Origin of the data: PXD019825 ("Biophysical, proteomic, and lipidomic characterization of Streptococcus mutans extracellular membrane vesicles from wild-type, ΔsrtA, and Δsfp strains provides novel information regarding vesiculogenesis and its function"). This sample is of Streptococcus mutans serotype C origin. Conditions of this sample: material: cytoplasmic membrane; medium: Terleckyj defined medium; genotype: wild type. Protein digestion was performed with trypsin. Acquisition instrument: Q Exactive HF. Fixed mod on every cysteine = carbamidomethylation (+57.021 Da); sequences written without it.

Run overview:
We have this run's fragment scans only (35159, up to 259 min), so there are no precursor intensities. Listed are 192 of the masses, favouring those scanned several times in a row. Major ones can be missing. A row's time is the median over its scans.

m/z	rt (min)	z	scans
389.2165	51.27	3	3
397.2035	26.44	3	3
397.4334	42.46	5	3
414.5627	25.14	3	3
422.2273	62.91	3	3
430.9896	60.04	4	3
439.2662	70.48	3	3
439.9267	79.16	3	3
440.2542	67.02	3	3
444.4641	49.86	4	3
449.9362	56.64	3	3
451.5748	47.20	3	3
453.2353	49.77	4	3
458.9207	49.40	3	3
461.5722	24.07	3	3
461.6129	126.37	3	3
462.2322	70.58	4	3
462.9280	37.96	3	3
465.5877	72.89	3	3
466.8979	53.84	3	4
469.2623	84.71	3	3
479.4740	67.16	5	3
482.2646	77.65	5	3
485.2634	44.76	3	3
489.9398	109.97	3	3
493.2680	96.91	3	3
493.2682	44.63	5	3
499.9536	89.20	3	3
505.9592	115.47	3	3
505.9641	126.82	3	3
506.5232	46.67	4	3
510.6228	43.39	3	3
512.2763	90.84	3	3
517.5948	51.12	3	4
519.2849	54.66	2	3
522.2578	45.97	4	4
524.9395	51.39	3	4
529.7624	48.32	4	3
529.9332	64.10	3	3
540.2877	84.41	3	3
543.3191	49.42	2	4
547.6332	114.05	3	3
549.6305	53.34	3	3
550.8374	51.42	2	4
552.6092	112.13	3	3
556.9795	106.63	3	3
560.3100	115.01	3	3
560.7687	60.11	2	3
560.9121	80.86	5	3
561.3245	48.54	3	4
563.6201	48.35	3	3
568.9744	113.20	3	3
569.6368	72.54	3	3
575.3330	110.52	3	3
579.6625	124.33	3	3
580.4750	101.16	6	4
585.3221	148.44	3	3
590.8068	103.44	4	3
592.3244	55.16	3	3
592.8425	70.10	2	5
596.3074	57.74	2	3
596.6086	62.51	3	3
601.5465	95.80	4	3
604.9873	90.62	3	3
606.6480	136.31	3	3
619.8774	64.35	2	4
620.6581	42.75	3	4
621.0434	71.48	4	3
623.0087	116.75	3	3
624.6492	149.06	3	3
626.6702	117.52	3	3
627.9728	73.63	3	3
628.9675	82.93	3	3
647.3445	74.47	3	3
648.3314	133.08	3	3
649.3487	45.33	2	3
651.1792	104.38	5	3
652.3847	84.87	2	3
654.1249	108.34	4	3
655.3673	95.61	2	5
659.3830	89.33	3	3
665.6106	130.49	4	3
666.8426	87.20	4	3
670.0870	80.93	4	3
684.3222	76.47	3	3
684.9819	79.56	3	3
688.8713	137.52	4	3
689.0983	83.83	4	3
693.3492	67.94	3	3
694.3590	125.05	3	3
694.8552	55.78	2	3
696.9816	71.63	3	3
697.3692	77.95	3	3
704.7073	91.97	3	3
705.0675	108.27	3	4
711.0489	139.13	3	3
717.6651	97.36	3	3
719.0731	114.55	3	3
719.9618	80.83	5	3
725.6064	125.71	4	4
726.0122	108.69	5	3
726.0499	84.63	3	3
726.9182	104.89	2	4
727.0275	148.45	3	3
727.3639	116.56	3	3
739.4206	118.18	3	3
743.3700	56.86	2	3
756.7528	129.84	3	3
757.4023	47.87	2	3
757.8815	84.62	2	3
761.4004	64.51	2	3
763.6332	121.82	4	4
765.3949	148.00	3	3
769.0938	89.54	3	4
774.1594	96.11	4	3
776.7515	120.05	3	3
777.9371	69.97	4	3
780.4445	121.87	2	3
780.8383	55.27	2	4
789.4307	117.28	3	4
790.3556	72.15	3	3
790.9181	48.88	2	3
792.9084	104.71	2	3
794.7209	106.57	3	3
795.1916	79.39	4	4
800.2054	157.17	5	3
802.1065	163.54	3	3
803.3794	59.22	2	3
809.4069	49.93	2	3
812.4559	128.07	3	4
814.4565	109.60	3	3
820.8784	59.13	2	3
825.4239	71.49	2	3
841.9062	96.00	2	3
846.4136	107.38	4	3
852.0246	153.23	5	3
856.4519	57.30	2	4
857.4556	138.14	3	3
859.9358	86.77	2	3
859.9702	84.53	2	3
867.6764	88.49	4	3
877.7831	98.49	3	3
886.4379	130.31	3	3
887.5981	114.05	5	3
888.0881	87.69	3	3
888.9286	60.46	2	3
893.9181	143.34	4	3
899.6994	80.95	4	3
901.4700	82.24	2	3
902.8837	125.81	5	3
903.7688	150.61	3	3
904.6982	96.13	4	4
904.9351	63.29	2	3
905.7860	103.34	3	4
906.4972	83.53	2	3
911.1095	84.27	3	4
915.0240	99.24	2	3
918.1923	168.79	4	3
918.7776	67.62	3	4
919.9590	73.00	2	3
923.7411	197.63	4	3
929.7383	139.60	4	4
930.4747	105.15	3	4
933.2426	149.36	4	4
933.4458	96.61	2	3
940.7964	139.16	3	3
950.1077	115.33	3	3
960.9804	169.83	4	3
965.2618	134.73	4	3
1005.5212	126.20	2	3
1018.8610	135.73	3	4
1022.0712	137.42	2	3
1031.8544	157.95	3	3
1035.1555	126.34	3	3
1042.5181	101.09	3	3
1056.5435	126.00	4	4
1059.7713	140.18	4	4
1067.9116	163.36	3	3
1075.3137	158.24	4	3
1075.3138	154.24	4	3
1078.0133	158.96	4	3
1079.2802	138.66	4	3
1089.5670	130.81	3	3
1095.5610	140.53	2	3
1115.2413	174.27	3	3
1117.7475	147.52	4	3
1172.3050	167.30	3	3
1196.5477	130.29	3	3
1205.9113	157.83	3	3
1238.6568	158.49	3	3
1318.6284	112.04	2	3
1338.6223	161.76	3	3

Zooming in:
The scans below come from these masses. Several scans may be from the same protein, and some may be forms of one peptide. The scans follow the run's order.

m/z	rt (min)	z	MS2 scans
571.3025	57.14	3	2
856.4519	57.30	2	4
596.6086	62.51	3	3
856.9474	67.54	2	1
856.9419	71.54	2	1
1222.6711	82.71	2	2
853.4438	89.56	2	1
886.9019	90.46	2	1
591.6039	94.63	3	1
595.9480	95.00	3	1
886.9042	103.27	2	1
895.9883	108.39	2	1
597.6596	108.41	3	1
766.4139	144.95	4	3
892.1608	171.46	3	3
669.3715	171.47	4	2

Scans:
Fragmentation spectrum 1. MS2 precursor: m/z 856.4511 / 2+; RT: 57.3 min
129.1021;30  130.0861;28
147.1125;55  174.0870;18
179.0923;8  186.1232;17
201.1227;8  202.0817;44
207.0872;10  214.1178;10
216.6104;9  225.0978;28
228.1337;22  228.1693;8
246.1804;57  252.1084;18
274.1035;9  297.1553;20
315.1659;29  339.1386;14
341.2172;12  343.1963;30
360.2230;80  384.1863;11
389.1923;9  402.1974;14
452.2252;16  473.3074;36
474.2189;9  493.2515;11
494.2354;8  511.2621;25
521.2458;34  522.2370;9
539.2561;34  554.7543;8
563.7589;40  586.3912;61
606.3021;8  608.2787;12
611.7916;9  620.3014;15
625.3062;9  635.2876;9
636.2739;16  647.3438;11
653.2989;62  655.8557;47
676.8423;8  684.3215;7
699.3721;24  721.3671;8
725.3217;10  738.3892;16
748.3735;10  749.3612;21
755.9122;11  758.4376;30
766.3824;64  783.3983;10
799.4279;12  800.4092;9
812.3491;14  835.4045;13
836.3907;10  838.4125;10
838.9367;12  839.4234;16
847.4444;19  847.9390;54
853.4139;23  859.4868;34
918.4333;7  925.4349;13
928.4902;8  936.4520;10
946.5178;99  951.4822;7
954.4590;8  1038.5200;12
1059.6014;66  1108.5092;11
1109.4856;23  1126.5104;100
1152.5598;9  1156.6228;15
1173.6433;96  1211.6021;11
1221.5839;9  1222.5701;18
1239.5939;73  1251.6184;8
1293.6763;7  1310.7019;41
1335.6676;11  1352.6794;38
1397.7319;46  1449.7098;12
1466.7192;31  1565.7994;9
Assigned peaks:
- y1 +K, 147.1125
- y2 +V, 246.1804
- y3 +N, 360.2230
- y4 +L, 473.3074
- y5 +L, 586.3912
- y7 +GD, 758.4376
- y8 +T, 859.4868
- y9 +S, 946.5178
- y10 +L, 1059.6014
- y11 +N, 1173.6433
- y12 +H, 1310.7019
- y12²⁺, 655.8557
- y13 +S, 1397.7319
- y13²⁺, 699.3721
- y14²⁺ +L, 755.9122
- y15²⁺ +S, 799.4279
- b2 +NS, 202.0817
- b3 +L, 315.1659
- b4 +S, 402.1974
- b5 +H, 539.2561
- b6 +N, 653.2989
- b7 +L, 766.3824
- b8 +S, 853.4139
- b9 +T, 954.4590
- b11 +GD, 1126.5104
- b11²⁺, 563.7589
- b12 +L, 1239.5939
- b12²⁺, 620.3014
- b13 +L, 1352.6794
- b13²⁺, 676.8423
- b14 +N, 1466.7192
- b15 +V, 1565.7994
- b15²⁺, 783.3983
- y1-H2O, 129.1021
- y1-NH3, 130.0861
- y2-H2O, 228.1693
- y3-NH3, 343.1963
- y11-NH3, 1156.6228
- y12-NH3, 1293.6763
- y12-NH3²⁺, 647.3438
- b3-H2O, 297.1553
- b4-H2O, 384.1863
- b5-H2O, 521.2458
- b6-H2O, 635.2876
- b6-NH3, 636.2739
- b7-H2O, 748.3735
- b7-NH3, 749.3612
- b8-H2O, 835.4045
- b8-NH3, 836.3907
- b9-H2O, 936.4520
- b11-H2O, 1108.5092
- b11-NH3, 1109.4856
- b11-H2O²⁺, 554.7543
- b12-H2O, 1221.5839
- b12-NH3, 1222.5701
- b12-NH3²⁺, 611.7916
- a2, 174.0870
- a5, 511.2621
- a6, 625.3062
- a7, 738.3892
- a12, 1211.6021
- precursor-H2O²⁺, 847.4444
- precursor-NH3²⁺, 847.9390
- internal NV-CO, 186.1232
- internal SL, 201.1227
- internal SH-H2O, 207.0872
- internal NV, 214.1178
- internal SH, 225.0978
- internal NL, 228.1337
- internal HN, 252.1084
- internal TGD, 274.1035
- internal SHN, 339.1386
- internal LLN, 341.2172
- internal LSHN, 452.2252
Interpretation: NSLSHNLSTGDLLNVK 0.99

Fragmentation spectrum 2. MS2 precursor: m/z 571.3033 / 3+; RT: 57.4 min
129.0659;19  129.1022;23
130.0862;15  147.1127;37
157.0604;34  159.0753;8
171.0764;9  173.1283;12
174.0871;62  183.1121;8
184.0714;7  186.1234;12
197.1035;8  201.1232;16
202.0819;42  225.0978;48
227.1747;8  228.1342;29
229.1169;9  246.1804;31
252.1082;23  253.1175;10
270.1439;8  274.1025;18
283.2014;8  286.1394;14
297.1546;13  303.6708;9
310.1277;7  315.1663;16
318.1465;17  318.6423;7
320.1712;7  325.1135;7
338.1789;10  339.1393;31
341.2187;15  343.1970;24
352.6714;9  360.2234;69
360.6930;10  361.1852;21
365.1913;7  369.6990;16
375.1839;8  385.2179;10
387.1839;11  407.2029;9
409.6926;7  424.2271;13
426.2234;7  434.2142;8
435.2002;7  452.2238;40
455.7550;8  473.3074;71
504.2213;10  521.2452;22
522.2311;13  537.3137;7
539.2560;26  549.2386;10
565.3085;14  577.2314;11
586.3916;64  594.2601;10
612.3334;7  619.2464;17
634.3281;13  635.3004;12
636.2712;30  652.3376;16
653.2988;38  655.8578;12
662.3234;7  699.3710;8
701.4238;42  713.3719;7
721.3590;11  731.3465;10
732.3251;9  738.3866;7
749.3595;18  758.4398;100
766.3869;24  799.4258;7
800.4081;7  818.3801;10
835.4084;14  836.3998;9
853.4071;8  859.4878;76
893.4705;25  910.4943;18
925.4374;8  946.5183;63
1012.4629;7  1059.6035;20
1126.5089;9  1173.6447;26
The same neutral mass as scan 1, at another charge and at about the same time. Shared peaks include scan 1's y7, y8, y9, y10, y11, y12²⁺, y13²⁺ and y15²⁺.
Assigned peaks:
- y1 +K, 147.1127
- y2 +V, 246.1804
- y3 +N, 360.2234
- y4 +L, 473.3074
- y5 +L, 586.3916
- y6 +D, 701.4238
- y7 +G, 758.4398
- y8 +T, 859.4878
- y9 +S, 946.5183
- y10 +L, 1059.6035
- y11 +N, 1173.6447
- y12²⁺ +H, 655.8578
- y13²⁺ +S, 699.3710
- y15²⁺ +SL, 799.4258
- b2 +NS, 202.0819
- b3 +L, 315.1663
- b5 +SH, 539.2560
- b6 +N, 653.2988
- b7 +L, 766.3869
- b8 +S, 853.4071
- b11 +TGD, 1126.5089
- y1-H2O, 129.1022
- y1-NH3, 130.0862
- y3-NH3, 343.1970
- b2-H2O, 184.0714
- b3-H2O, 297.1546
- b5-H2O, 521.2452
- b5-NH3, 522.2311
- b6-NH3, 636.2712
- b6-H2O²⁺, 318.1465
- b6-NH3²⁺, 318.6423
- b7-NH3, 749.3595
- b7-NH3²⁺, 375.1839
- b8-H2O, 835.4084
- a2, 174.0871
- a7, 738.3866
- internal TG, 159.0753
- internal SL-CO, 173.1283
- internal SL-H2O, 183.1121
- internal SH-CO, 197.1035
- internal SL, 201.1232
- internal SH, 225.0978
- internal LL, 227.1747
- internal NL, 228.1342
- internal DL, 229.1169
- internal HN, 252.1082
- internal TGD, 274.1025
- internal GDL, 286.1394
- internal LSH-H2O, 320.1712
- internal LSH, 338.1789
- internal SHN, 339.1393
- internal LLN, 341.2187
- internal HNL, 365.1913
- internal TGDL, 387.1839
- internal LSHN, 452.2238
Interpretation: NSLSHNLSTGDLLNVK 0.99

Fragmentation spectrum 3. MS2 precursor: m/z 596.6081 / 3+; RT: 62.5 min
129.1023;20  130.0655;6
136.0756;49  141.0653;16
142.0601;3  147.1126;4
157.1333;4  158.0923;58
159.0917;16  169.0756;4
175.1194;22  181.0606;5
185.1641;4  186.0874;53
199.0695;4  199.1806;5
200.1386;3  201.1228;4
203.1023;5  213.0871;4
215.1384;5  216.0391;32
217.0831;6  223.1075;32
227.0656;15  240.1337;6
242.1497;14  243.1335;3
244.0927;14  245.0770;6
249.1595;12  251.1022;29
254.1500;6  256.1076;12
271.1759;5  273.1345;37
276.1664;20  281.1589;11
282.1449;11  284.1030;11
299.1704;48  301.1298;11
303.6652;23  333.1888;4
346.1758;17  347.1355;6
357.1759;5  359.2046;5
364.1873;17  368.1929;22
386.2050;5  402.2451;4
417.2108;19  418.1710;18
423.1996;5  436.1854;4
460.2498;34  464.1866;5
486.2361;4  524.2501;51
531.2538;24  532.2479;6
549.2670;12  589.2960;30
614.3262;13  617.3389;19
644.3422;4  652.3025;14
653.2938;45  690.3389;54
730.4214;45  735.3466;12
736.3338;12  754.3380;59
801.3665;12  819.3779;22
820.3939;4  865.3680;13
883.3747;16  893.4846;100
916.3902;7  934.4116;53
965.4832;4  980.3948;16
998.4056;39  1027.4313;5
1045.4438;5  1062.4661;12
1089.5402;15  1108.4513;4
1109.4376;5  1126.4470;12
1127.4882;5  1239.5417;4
Assigned peaks:
- y1 +R, 175.1194
- y2 +T, 276.1664
- y3 +M(+15.99), 423.1996
- y4 +T, 524.2501
- y5 +E, 653.2938
- y6 +T, 754.3380
- y7 +E, 883.3747
- y8 +D, 998.4056
- y9 +Q, 1126.4470
- y10 +L, 1239.5417
- b2 +NA, 186.0874
- b3 +I, 299.1704
- b4 +S, 386.2050
- b5 +Y, 549.2670
- y3-CH4SO, 359.2046
- y3-H2O²⁺, 203.1023
- y4-CH4SO, 460.2498
- y5-CH4SO, 589.2960
- y6-CH4SO, 690.3389
- y6-H2O, 736.3338
- y7-CH4SO, 819.3779
- y7-H2O, 865.3680
- y8-CH4SO, 934.4116
- y8-H2O, 980.3948
- y9-CH4SO, 1062.4661
- y9-H2O, 1108.4513
- y9-NH3, 1109.4376
- b3-H2O, 281.1589
- b3-NH3, 282.1449
- b4-H2O, 368.1929
- b5-H2O, 531.2538
- b5-NH3, 532.2479
- b6-H2O, 644.3422
- a2, 158.0923
- a3, 271.1759
- internal IS, 201.1228
- internal DE-CO, 217.0831
- internal SY-CO, 223.1075
- internal DE-H2O, 227.0656
- internal LQ, 242.1497
- internal QD, 244.0927
- internal DE, 245.0770
- internal SY, 251.1022
- internal ISY-H2O, 346.1758
- internal LQD, 357.1759
- internal ISY, 364.1873
- Imm-Y, 136.0756
Interpretation: NAISYLQDETETM(+15.99)TR 0.99

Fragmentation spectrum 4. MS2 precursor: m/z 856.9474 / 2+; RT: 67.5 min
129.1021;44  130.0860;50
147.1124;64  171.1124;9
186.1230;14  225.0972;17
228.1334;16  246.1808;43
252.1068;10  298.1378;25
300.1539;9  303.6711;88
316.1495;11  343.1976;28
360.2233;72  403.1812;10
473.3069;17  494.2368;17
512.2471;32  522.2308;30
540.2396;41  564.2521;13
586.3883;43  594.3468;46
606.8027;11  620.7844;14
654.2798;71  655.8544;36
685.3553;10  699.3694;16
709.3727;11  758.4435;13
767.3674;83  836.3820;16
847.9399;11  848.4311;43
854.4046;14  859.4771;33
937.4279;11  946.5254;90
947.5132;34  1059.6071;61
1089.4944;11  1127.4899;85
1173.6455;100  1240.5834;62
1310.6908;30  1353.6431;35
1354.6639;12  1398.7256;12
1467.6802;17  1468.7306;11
Compared with scan 2, the neutral mass is about 0.99 Da heavier. Recurring here: that scan's y5, y7, y8, y9, y10, y11, y12²⁺ and y13²⁺. Moved by the same mass: that scan's b3 to 316.1495, b5 to 540.2396, b6 to 654.2798, b7 to 767.3674, b8 to 854.4046.
Assigned peaks:
- y1 +K, 147.1124
- y2 +V, 246.1808
- y3 +N, 360.2233
- y4 +L, 473.3069
- y5 +L, 586.3883
- y7 +GD, 758.4435
- y8 +T, 859.4771
- y9 +S, 946.5254
- y10 +L, 1059.6071
- y11 +N, 1173.6455
- y12 +H, 1310.6908
- y12²⁺, 655.8544
- y13²⁺ +S, 699.3694
- b3 +N(+0.98)SL, 316.1495
- b4 +S, 403.1812
- b5 +H, 540.2396
- b6 +N, 654.2798
- b7 +L, 767.3674
- b8 +S, 854.4046
- b11 +TGD, 1127.4899
- b11²⁺, 564.2521
- b12 +L, 1240.5834
- b12²⁺, 620.7844
- b13 +L, 1353.6431
- b14 +N, 1467.6802
- y1-H2O, 129.1021
- y1-NH3, 130.0860
- y3-NH3, 343.1976
- b3-H2O, 298.1378
- b5-H2O, 522.2308
- b8-H2O, 836.3820
- b9-H2O, 937.4279
- a5, 512.2471
- precursor-H2O²⁺, 847.9399
- precursor-NH3²⁺, 848.4311
- internal SH, 225.0972
- internal NL, 228.1334
- internal HN, 252.1068
Interpretation: N(+0.98)SLSHNLSTGDLLNVK 0.99

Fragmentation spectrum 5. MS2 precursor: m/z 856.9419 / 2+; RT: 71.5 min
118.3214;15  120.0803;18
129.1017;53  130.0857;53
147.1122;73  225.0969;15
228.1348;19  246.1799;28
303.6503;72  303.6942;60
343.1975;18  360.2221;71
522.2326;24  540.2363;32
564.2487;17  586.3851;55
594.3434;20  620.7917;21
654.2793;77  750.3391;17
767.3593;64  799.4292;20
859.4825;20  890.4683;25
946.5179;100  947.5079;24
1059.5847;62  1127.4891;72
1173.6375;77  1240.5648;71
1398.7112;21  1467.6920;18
The same precursor as scan 4, but 4 min later. The peaks in common include that scan's y1, y2, y3, y5, y8, y9, y10 and y11.
Assigned peaks:
- y1 +K, 147.1122
- y2 +V, 246.1799
- y3 +N, 360.2221
- y5 +LL, 586.3851
- y8 +TGD, 859.4825
- y9 +S, 946.5179
- y10 +L, 1059.5847
- y11 +N, 1173.6375
- y15²⁺, 799.4292
- b5, 540.2363
- b6 +N, 654.2793
- b7 +L, 767.3593
- b11, 1127.4891
- b11²⁺, 564.2487
- b12 +L, 1240.5648
- b12²⁺, 620.7917
- b14 +LN, 1467.6920
- y1-H2O, 129.1017
- y1-NH3, 130.0857
- y3-NH3, 343.1975
- b5-H2O, 522.2326
- b7-NH3, 750.3391
- internal SH, 225.0969
- internal NL, 228.1348
Interpretation: N(+0.98)SLSHNLSTGDLLNVK 0.98

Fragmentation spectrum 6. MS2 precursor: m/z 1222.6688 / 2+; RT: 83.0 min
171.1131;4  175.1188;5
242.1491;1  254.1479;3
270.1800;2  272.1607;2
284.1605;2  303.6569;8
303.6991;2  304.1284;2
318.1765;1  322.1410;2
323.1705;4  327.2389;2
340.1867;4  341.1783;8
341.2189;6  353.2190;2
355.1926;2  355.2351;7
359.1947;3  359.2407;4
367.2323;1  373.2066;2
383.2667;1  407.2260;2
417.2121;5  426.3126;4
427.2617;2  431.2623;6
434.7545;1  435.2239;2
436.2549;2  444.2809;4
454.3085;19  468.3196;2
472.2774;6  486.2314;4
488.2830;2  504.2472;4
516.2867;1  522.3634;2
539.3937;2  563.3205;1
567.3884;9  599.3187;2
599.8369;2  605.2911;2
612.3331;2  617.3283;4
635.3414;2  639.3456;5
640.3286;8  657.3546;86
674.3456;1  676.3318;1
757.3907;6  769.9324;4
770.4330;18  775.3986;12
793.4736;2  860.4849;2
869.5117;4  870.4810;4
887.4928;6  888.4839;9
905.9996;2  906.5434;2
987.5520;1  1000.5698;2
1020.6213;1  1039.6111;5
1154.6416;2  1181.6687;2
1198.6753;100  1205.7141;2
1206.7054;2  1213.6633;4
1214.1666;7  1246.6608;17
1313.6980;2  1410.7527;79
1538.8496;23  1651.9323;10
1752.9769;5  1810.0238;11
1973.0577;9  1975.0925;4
Assigned peaks:
- y1 +R, 175.1188
- y3 +IA, 359.2407
- y4 +E, 488.2830
- y8, 887.4928
- y9 +L, 1000.5698
- y11 +PT, 1198.6753
- y11²⁺, 599.8369
- y12 +D, 1313.6980
- y12²⁺, 657.3546
- y13 +P, 1410.7527
- y14 +K, 1538.8496
- y14²⁺, 769.9324
- y15 +I, 1651.9323
- y16 +T, 1752.9769
- y17 +G, 1810.0238
- y18 +Y, 1973.0577
- b2 +VA, 171.1131
- b3 +T, 272.1607
- b4 +S, 359.1947
- b5 +I, 472.2774
- b6 +Y, 635.3414
- b12, 1246.6608
- y8-NH3, 870.4810
- y11-NH3, 1181.6687
- b3-H2O, 254.1479
- b4-H2O, 341.1783
- b6-H2O, 617.3283
- b7-H2O, 674.3456
- b8-H2O, 775.3986
- b9-H2O, 888.4839
- b15-H2O²⁺, 770.4330
- a5, 444.2809
- precursor-H2O²⁺, 1213.6633
- precursor-NH3²⁺, 1214.1666
- internal YGT-H2O, 304.1284
- internal YGT, 322.1410
- internal ATSI, 373.2066
- internal IYGT, 435.2239
Interpretation: VATSIYGTIKPDPTLGQTIEIAR 0.99

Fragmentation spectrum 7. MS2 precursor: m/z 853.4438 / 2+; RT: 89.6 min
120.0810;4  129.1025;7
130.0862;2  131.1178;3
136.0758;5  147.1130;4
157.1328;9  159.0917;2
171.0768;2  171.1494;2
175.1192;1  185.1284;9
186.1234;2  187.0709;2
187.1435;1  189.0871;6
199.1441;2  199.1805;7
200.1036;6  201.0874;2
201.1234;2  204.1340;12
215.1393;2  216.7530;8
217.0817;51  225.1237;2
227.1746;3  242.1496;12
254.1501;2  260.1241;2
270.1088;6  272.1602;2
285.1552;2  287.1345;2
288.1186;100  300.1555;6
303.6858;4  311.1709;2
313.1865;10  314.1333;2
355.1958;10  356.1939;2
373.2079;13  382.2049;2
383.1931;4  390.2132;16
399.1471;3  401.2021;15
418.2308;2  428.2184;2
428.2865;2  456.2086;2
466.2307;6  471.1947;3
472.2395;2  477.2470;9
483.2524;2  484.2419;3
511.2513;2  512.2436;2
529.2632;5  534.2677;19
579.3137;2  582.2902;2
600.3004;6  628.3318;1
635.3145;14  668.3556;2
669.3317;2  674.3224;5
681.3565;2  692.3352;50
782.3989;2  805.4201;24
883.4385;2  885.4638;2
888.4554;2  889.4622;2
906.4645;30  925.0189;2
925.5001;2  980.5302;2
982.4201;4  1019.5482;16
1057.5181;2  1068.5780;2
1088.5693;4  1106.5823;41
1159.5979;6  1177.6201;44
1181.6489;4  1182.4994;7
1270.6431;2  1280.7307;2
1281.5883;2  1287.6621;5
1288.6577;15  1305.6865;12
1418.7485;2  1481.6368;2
Assigned peaks:
- y1 +K, 147.1130
- y2 +G, 204.1340
- y3 +W, 390.2132
- y4 +S, 477.2470
- y5 +G, 534.2677
- y6 +T, 635.3145
- y7 +G, 692.3352
- y8 +L, 805.4201
- y9 +T, 906.4645
- y10 +L, 1019.5482
- y11 +S, 1106.5823
- y12 +A, 1177.6201
- y13 +Q, 1305.6865
- y14 +L, 1418.7485
- b2 +TD, 217.0817
- b3 +A, 288.1186
- b4 +L, 401.2021
- b5 +Q, 529.2632
- b6 +A, 600.3004
- y1-H2O, 129.1025
- y1-NH3, 130.0862
- y2-H2O, 186.1234
- y7-H2O, 674.3224
- y9-H2O, 888.4554
- y11-H2O, 1088.5693
- y12-H2O, 1159.5979
- y13-H2O, 1287.6621
- y13-NH3, 1288.6577
- b3-H2O, 270.1088
- b4-H2O, 383.1931
- b5-H2O, 511.2513
- b6-H2O, 582.2902
- b8-H2O, 782.3989
- a2, 189.0871
- a3, 260.1241
- a4, 373.2079
- internal AL-CO, 157.1328
- internal AL, 185.1284
- internal DA, 187.0709
- internal LT-CO, 187.1435
- internal QA, 200.1036
- internal SL, 201.1234
- internal LT, 215.1393
- internal LQ, 242.1496
- internal ASL-H2O, 254.1501
- internal ASL, 272.1602
- internal QAS, 287.1345
- internal DAL, 300.1555
- internal ALQ, 313.1865
- Imm-W, 159.0917
- y9-H2O 13C, 889.4622
Interpretation: TDALQASLTLGTGSWGK 0.99

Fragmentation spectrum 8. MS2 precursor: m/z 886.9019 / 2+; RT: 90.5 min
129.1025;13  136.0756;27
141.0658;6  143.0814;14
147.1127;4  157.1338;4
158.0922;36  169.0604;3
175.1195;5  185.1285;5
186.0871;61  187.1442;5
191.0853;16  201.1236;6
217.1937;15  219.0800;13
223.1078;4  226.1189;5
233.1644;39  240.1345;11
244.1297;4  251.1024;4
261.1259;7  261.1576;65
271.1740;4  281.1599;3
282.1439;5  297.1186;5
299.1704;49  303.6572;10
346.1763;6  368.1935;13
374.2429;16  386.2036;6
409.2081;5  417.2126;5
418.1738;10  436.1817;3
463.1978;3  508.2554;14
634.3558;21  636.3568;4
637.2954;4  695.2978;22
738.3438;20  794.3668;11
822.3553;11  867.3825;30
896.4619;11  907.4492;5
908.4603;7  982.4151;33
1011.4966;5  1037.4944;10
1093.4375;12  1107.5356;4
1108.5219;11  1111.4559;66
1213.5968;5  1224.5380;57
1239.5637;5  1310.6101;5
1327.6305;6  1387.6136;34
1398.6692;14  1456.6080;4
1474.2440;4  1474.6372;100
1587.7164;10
Compared with scan 3, the neutral mass is about 15.01 Da lighter. Recurring here: scan 3's b2, b3, b4 and y1. Moved by the same mass: scan 3's y9 to 1111.4559, y10 to 1224.5380.
Assigned peaks:
- y1 +R, 175.1195
- y4 +TMT, 508.2554
- y5 +E, 637.2954
- y6 +T, 738.3438
- y7 +E, 867.3825
- y8 +D, 982.4151
- y9 +Q(+0.98), 1111.4559
- y10 +L, 1224.5380
- y11 +Y, 1387.6136
- y12 +S, 1474.6372
- y13 +I, 1587.7164
- y13²⁺, 794.3668
- b2 +NA, 186.0871
- b3 +I, 299.1704
- b4 +S, 386.2036
- y9-H2O, 1093.4375
- b2-NH3, 169.0604
- b3-H2O, 281.1599
- b3-NH3, 282.1439
- b4-H2O, 368.1935
- a2, 158.0922
- a3, 271.1740
- internal AI-CO, 157.1338
- internal AI, 185.1285
- internal IS, 201.1236
- internal SY-CO, 223.1078
- internal SY, 251.1024
- Imm-Y, 136.0756
Interpretation: NAISYLQ(+0.98)DETETMTR 0.99

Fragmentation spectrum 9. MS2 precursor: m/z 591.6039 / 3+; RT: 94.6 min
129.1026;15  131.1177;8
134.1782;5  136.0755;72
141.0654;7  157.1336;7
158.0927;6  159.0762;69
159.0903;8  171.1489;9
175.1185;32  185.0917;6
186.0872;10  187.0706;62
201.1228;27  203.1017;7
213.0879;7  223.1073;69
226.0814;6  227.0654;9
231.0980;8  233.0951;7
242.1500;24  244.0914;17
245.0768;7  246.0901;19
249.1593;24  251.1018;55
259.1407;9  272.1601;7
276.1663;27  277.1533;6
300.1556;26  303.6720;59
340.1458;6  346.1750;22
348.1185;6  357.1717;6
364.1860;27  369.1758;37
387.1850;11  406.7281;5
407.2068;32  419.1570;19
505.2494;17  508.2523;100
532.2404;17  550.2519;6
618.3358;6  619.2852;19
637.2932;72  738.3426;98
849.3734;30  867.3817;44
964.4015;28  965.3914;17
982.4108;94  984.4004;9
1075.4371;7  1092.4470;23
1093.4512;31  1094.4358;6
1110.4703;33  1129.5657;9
Same neutral mass as scan 8, at another charge, but 4 min later. A modification may sit on another residue here, which would move the fragments between the two sites. Shared peaks include scan 8's y1, y4, y5, y6, y7 and y8.
Assigned peaks:
- y1 +R, 175.1185
- y2 +T, 276.1663
- y3 +M, 407.2068
- y4 +T, 508.2523
- y5 +E, 637.2932
- y6 +T, 738.3426
- y7 +E, 867.3817
- y8 +D, 982.4108
- y9 +Q, 1110.4703
- b2 +N(+0.98)A, 187.0706
- b3 +I, 300.1556
- b4 +S, 387.1850
- b5 +Y, 550.2519
- y1-NH3, 158.0927
- y2-NH3, 259.1407
- y5-H2O, 619.2852
- y7-H2O, 849.3734
- y8-H2O, 964.4015
- y8-NH3, 965.3914
- y9-H2O, 1092.4470
- y9-NH3, 1093.4512
- b4-H2O, 369.1758
- b5-H2O, 532.2404
- a2, 159.0762
- a3, 272.1601
- internal IS, 201.1228
- internal ET-CO, 203.1017
- internal ET-H2O, 213.0879
- internal SY-CO, 223.1073
- internal DE-H2O, 227.0654
- internal ET, 231.0980
- internal TM, 233.0951
- internal LQ, 242.1500
- internal QD, 244.0914
- internal DE, 245.0768
- internal YL-CO, 249.1593
- internal SY, 251.1018
- internal YL, 277.1533
- internal ISY-H2O, 346.1750
- internal ISY, 364.1860
- Imm-Y, 136.0755
Interpretation: N(+0.98)AISYLQDETETMTR 0.98

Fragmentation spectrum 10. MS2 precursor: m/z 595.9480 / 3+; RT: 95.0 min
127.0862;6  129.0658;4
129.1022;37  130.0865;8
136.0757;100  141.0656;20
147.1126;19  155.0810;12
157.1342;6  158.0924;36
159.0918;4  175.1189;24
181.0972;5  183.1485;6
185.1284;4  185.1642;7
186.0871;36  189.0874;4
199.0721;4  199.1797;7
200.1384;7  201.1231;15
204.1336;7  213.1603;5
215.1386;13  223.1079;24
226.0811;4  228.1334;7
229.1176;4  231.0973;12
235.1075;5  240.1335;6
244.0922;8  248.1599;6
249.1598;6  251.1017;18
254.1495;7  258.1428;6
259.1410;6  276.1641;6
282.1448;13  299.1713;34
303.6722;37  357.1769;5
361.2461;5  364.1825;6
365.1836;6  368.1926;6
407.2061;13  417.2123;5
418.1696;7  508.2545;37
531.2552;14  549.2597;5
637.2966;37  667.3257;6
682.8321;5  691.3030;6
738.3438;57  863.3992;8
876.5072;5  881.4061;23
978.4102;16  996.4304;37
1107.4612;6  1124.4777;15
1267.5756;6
Against scan 3, this peptide measures about 1.98 Da lighter. Shared peaks include that scan's b2, b3, y1 and y2. Shifted by that mass: scan 3's y7 to 881.4061, y8 to 996.4304, y9 to 1124.4777.
Assigned peaks:
- y1 +R, 175.1189
- y2 +T, 276.1641
- y3 +M, 407.2061
- y4 +T, 508.2545
- y5 +E, 637.2966
- y6 +T, 738.3438
- y7 +E(+14.02), 881.4061
- y8 +D, 996.4304
- y9 +Q, 1124.4777
- b2 +NA, 186.0871
- b3 +I, 299.1713
- y2-NH3, 259.1410
- y7-H2O, 863.3992
- y8-H2O, 978.4102
- y9-NH3, 1107.4612
- b3-NH3, 282.1448
- b4-H2O, 368.1926
- b5-H2O, 531.2552
- a2, 158.0924
- internal AI-CO, 157.1342
- internal AI, 185.1284
- internal IS, 201.1231
- internal SY-CO, 223.1079
- internal TE, 231.0973
- internal QD, 244.0922
- internal SY, 251.1017
- internal LQD, 357.1769
- Imm-Y, 136.0757
Interpretation: NAISYLQDE(+14.02)TETMTR 0.90

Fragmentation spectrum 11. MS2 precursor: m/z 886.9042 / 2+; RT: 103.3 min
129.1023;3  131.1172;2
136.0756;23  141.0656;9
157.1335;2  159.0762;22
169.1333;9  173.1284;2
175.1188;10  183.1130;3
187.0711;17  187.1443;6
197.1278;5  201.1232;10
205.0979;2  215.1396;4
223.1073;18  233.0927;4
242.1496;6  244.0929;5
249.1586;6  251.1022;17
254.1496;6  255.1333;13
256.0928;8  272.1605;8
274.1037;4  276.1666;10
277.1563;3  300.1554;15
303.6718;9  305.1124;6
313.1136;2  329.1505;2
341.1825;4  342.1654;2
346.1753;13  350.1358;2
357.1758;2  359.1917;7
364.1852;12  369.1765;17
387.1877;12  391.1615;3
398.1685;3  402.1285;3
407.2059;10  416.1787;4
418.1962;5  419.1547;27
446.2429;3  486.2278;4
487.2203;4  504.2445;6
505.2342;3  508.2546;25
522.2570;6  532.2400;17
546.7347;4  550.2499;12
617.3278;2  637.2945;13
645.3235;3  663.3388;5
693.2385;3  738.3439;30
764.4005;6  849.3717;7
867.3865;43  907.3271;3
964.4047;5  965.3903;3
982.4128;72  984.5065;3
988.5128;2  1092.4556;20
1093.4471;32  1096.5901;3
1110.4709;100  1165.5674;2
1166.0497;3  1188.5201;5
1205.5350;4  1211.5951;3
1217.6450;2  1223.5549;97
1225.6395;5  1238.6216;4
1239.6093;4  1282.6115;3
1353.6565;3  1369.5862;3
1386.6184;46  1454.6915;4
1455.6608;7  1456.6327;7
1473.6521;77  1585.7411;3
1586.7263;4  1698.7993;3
The same neutral mass as scan 9, in a different charge state, but 9 min later. Recurring here: scan 9's y2, y3, y4, y5, y6, y7, y8 and y9.
Assigned peaks:
- y1 +R, 175.1188
- y2 +T, 276.1666
- y3 +M, 407.2059
- y4 +T, 508.2546
- y5 +E, 637.2945
- y6 +T, 738.3439
- y7 +E, 867.3865
- y8 +D, 982.4128
- y9 +Q, 1110.4709
- y10 +L, 1223.5549
- y11 +Y, 1386.6184
- y12 +S, 1473.6521
- y13 +I, 1586.7263
- b2 +N(+0.98)A, 187.0711
- b3 +I, 300.1554
- b4 +S, 387.1877
- b5 +Y, 550.2499
- b6 +L, 663.3388
- y7-H2O, 849.3717
- y8-H2O, 964.4047
- y8-NH3, 965.3903
- y9-H2O, 1092.4556
- y9-NH3, 1093.4471
- y9-H2O²⁺, 546.7347
- y10-H2O, 1205.5350
- y11-NH3, 1369.5862
- y12-NH3, 1456.6327
- b4-H2O, 369.1765
- b5-H2O, 532.2400
- b6-H2O, 645.3235
- a2, 159.0762
- a3, 272.1605
- a4, 359.1917
- a5, 522.2570
- internal IS-CO, 173.1284
- internal IS-H2O, 183.1130
- internal IS, 201.1232
- internal SY-CO, 223.1073
- internal SY-H2O, 233.0927
- internal LQ, 242.1496
- internal QD, 244.0929
- internal YL-CO, 249.1586
- internal SY, 251.1022
- internal YL, 277.1563
- internal ISY-H2O, 346.1753
- internal LQD, 357.1758
- internal ISY, 364.1852
- Imm-Y, 136.0756
Interpretation: N(+0.98)AISYLQDETETMTR 0.99

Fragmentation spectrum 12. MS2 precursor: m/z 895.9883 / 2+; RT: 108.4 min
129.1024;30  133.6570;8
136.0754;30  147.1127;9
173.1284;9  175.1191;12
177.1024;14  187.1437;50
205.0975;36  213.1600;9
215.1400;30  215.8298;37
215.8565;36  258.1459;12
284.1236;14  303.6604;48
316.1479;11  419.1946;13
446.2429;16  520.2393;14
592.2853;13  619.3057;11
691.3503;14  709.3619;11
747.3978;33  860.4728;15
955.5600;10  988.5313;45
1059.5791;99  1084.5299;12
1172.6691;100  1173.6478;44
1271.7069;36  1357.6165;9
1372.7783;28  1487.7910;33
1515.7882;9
Assigned peaks:
- y1 +K, 147.1127
- y6, 747.3978
- y7 +L, 860.4728
- y8 +Q, 988.5313
- y9 +A, 1059.5791
- y10 +L, 1172.6691
- y11 +V, 1271.7069
- y12 +T, 1372.7783
- y13 +D, 1487.7910
- b2 +GF, 205.0975
- b4 +VD, 419.1946
- b5 +T, 520.2393
- b6 +V, 619.3057
- b14, 1515.7882
- y1-H2O, 129.1024
- y2-H2O, 258.1459
- a2, 177.1024
- internal VL, 213.1600
- internal VDT, 316.1479
Interpretation: GFVDTVLAQLSLRDEK 0.99

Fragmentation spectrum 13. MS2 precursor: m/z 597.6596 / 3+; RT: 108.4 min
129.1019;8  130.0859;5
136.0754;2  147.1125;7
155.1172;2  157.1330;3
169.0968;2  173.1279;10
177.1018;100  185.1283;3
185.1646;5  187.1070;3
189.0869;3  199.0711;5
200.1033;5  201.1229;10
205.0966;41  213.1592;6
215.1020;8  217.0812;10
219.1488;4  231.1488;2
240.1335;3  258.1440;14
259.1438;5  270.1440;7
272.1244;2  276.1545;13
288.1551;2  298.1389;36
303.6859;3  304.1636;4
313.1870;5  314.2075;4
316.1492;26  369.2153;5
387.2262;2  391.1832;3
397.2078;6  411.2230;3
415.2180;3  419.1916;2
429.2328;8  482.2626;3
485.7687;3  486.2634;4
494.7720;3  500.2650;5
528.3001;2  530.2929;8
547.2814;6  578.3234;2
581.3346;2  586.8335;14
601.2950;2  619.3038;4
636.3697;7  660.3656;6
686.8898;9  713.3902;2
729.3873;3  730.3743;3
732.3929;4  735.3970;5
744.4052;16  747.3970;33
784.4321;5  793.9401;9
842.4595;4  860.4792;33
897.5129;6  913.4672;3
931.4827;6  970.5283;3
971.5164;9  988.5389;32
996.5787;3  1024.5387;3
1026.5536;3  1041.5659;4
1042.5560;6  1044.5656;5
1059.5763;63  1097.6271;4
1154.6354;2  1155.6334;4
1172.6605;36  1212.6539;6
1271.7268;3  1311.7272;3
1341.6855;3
Same neutral mass as scan 12, in a different charge state and at about the same time. Recurring here: scan 12's b6, y1, y6, y7, y8, y9, y10 and y11.
Assigned peaks:
- y1 +K, 147.1125
- y2 +E, 276.1545
- y3 +D, 391.1832
- y4 +R, 547.2814
- y5 +L, 660.3656
- y6 +S, 747.3970
- y7 +L, 860.4792
- y8 +Q, 988.5389
- y8²⁺, 494.7720
- y9 +A, 1059.5763
- y9²⁺, 530.2929
- y10 +L, 1172.6605
- y10²⁺, 586.8335
- y11 +V, 1271.7268
- y11²⁺, 636.3697
- y12²⁺ +T, 686.8898
- y13²⁺ +D, 744.4052
- y14²⁺ +V, 793.9401
- b2 +GF, 205.0966
- b3 +V, 304.1636
- b4 +D, 419.1916
- b6 +TV, 619.3038
- b7 +L, 732.3929
- b9 +AQ, 931.4827
- b10 +L, 1044.5656
- y1-H2O, 129.1019
- y1-NH3, 130.0859
- y2-H2O, 258.1440
- y6-H2O, 729.3873
- y6-NH3, 730.3743
- y8-H2O, 970.5283
- y8-NH3, 971.5164
- y8-H2O²⁺, 485.7687
- y8-NH3²⁺, 486.2634
- y9-H2O, 1041.5659
- y9-NH3, 1042.5560
- y10-NH3, 1155.6334
- y10-NH3²⁺, 578.3234
- y13-H2O²⁺, 735.3970
- b6-H2O, 601.2950
- b9-H2O, 913.4672
- b10-H2O, 1026.5536
- a2, 177.1018
- internal LA-CO, 157.1330
- internal TV-CO, 173.1279
- internal LA, 185.1283
- internal VL-CO, 185.1646
- internal VD-CO, 187.1070
- internal DT-CO, 189.0869
- internal DT-H2O, 199.0711
- internal AQ, 200.1033
- internal TV, 201.1229
- internal VL, 213.1592
- internal VD, 215.1020
- internal DT, 217.0812
- internal VDT-H2O, 298.1389
- internal LAQ, 313.1870
- internal TVL, 314.2075
- internal VDT, 316.1492
- internal VDTV, 415.2180
- internal DTVL, 429.2328
Interpretation: GFVDTVLAQLSLRDEK 0.99

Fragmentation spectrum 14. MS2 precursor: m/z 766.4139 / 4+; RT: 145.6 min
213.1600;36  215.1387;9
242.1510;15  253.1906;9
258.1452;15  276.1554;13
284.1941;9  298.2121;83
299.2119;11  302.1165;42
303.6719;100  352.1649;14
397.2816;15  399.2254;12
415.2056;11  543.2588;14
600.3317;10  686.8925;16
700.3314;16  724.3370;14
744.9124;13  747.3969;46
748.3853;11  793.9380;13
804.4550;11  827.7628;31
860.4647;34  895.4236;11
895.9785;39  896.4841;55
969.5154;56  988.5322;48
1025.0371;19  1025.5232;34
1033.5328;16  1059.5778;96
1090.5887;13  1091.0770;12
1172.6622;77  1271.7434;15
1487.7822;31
Compared with scan 12, this peptide measures about 1271.66 Da heavier. Recurring here: scan 12's y6, y8, y9, y10 and y13.
Assigned peaks:
- y2 +EK, 276.1554
- y6, 747.3969
- y8 +QL, 988.5322
- y9 +A, 1059.5778
- y10 +L, 1172.6622
- y11 +V, 1271.7434
- y12²⁺ +T, 686.8925
- y13 +D, 1487.7822
- y14²⁺ +V, 793.9380
- y16²⁺ +GF, 895.9785
- y17²⁺ +F, 969.5154
- y18²⁺ +Q, 1033.5328
- b3 +AII, 298.2121
- b4 +V, 397.2816
- y2-H2O, 258.1452
- y18-NH3²⁺, 1025.0371
- internal IV, 213.1600
- internal LQ, 242.1510
- internal IVA, 284.1941
- internal PGM(+15.99), 302.1165
- internal FGF, 352.1649
- internal IVAD, 399.2254
- internal PGM(+15.99)LQ, 543.2588
- y16²⁺ 13C, 896.4841
Interpretation: AIIVADPGM(+15.99)LQFGFVDTVLAQLSLRDEK 0.98

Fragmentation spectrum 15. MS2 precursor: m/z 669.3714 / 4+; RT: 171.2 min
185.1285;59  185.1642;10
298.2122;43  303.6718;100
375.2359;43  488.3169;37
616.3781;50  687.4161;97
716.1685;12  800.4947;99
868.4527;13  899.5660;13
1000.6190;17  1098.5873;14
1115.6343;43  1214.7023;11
Assigned peaks:
- y3 +SLR, 375.2359
- y4 +L, 488.3169
- y5 +Q, 616.3781
- y6 +A, 687.4161
- y7 +L, 800.4947
- y8 +V, 899.5660
- y9 +T, 1000.6190
- y10 +D, 1115.6343
- y11 +V, 1214.7023
- b2 +AI, 185.1285
- b3 +I, 298.2122
- b9, 868.4527
Interpretation: AIIVADPGMLQFGFVDTVLAQLSLR 0.99

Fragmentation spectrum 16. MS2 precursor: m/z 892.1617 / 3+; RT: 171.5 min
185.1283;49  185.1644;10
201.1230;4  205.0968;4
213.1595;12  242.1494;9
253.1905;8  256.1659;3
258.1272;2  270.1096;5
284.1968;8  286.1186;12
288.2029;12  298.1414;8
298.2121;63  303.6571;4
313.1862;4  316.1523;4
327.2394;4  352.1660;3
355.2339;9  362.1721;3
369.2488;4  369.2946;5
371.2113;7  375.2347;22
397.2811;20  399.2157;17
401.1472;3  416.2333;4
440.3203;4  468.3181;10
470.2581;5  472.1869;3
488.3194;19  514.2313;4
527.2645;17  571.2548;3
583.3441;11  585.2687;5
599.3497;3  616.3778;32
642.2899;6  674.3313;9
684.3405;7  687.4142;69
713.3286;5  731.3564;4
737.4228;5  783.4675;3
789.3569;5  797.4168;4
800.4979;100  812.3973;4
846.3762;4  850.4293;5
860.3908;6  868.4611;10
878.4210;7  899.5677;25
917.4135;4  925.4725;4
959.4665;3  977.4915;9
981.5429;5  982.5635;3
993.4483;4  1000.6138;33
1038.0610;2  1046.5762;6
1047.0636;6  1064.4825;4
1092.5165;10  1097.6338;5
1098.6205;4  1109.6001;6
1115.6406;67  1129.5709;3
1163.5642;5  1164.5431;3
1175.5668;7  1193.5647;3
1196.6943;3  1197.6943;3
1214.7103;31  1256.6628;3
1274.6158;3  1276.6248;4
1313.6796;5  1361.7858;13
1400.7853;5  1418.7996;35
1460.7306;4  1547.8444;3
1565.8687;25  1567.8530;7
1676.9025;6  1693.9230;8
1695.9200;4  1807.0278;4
Same neutral mass as scan 15, in a different charge state and at about the same time. Recurring here: scan 15's y4, y5, y6, y7, y8, y9, y10 and y11.
Assigned peaks:
- y2 +LR, 288.2029
- y3 +S, 375.2347
- y4 +L, 488.3194
- y5 +Q, 616.3778
- y6 +A, 687.4142
- y7 +L, 800.4979
- y8 +V, 899.5677
- y9 +T, 1000.6138
- y10 +D, 1115.6406
- y11 +V, 1214.7103
- y12 +F, 1361.7858
- y13 +G, 1418.7996
- y14 +F, 1565.8687
- y15 +Q, 1693.9230
- b2 +AI, 185.1283
- b3 +I, 298.2121
- b4 +V, 397.2811
- b5 +A, 468.3181
- b6 +D, 583.3441
- b8 +PG, 737.4228
- b9 +M, 868.4611
- b10 +L, 981.5429
- b11 +Q, 1109.6001
- b12 +F, 1256.6628
- b13 +G, 1313.6796
- y5-NH3, 599.3497
- y7-NH3, 783.4675
- y10-H2O, 1097.6338
- y10-NH3, 1098.6205
- y11-H2O, 1196.6943
- y13-H2O, 1400.7853
- y14-H2O, 1547.8444
- y15-NH3, 1676.9025
- y19-NH3²⁺, 1038.0610
- a5, 440.3203
- internal IV-CO, 185.1644
- internal TV, 201.1230
- internal FG, 205.0968
- internal IV, 213.1595
- internal LQ, 242.1494
- internal DPG, 270.1096
- internal IVA, 284.1968
- internal VDT-H2O, 298.1414
- internal LAQ, 313.1862
- internal VDT, 316.1523
- internal FGF, 352.1660
- internal FVD, 362.1721
- internal DPGM, 401.1472
- internal PGMLQ, 527.2645
- internal PGMLQF, 674.3313
- y11-H2O 13C, 1197.6943
Interpretation: AIIVADPGMLQFGFVDTVLAQLSLR 0.99

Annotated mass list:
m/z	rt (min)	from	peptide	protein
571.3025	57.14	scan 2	NSLSHNLSTGDLLNVK	adhE
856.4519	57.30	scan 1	NSLSHNLSTGDLLNVK	adhE
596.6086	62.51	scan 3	NAISYLQDETETM(+15.99)TR	adhE
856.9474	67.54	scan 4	N(+0.98)SLSHNLSTGDLLNVK	adhE
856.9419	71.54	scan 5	N(+0.98)SLSHNLSTGDLLNVK	adhE
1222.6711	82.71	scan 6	VATSIYGTIKPDPTLGQTIEIAR	adhE
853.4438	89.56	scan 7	TDALQASLTLGTGSWGK	adhE
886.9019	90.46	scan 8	NAISYLQ(+0.98)DETETMTR	adhE
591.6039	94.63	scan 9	N(+0.98)AISYLQDETETMTR	adhE
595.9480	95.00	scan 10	NAISYLQDE(+14.02)TETMTR	adhE
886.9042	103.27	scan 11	N(+0.98)AISYLQDETETMTR	adhE
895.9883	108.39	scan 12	GFVDTVLAQLSLRDEK	adhE
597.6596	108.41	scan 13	GFVDTVLAQLSLRDEK	adhE
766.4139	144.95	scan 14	AIIVADPGM(+15.99)LQFGFVDTVLAQLSLRDEK	adhE
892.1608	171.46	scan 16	AIIVADPGMLQFGFVDTVLAQLSLR	adhE
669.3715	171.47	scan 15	AIIVADPGMLQFGFVDTVLAQLSLR	adhE

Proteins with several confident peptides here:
- Scans 1, 2, 3, 4, 5, 6, 7, 8, 9, 10, 11, 12, 13, 14, 15 and 16: 7 peptides of Aldehyde-alcohol dehydrogenase (adhE, A0AAX1K2M4). These scans cover residues 421-453 and 476-541 of its 889 residues.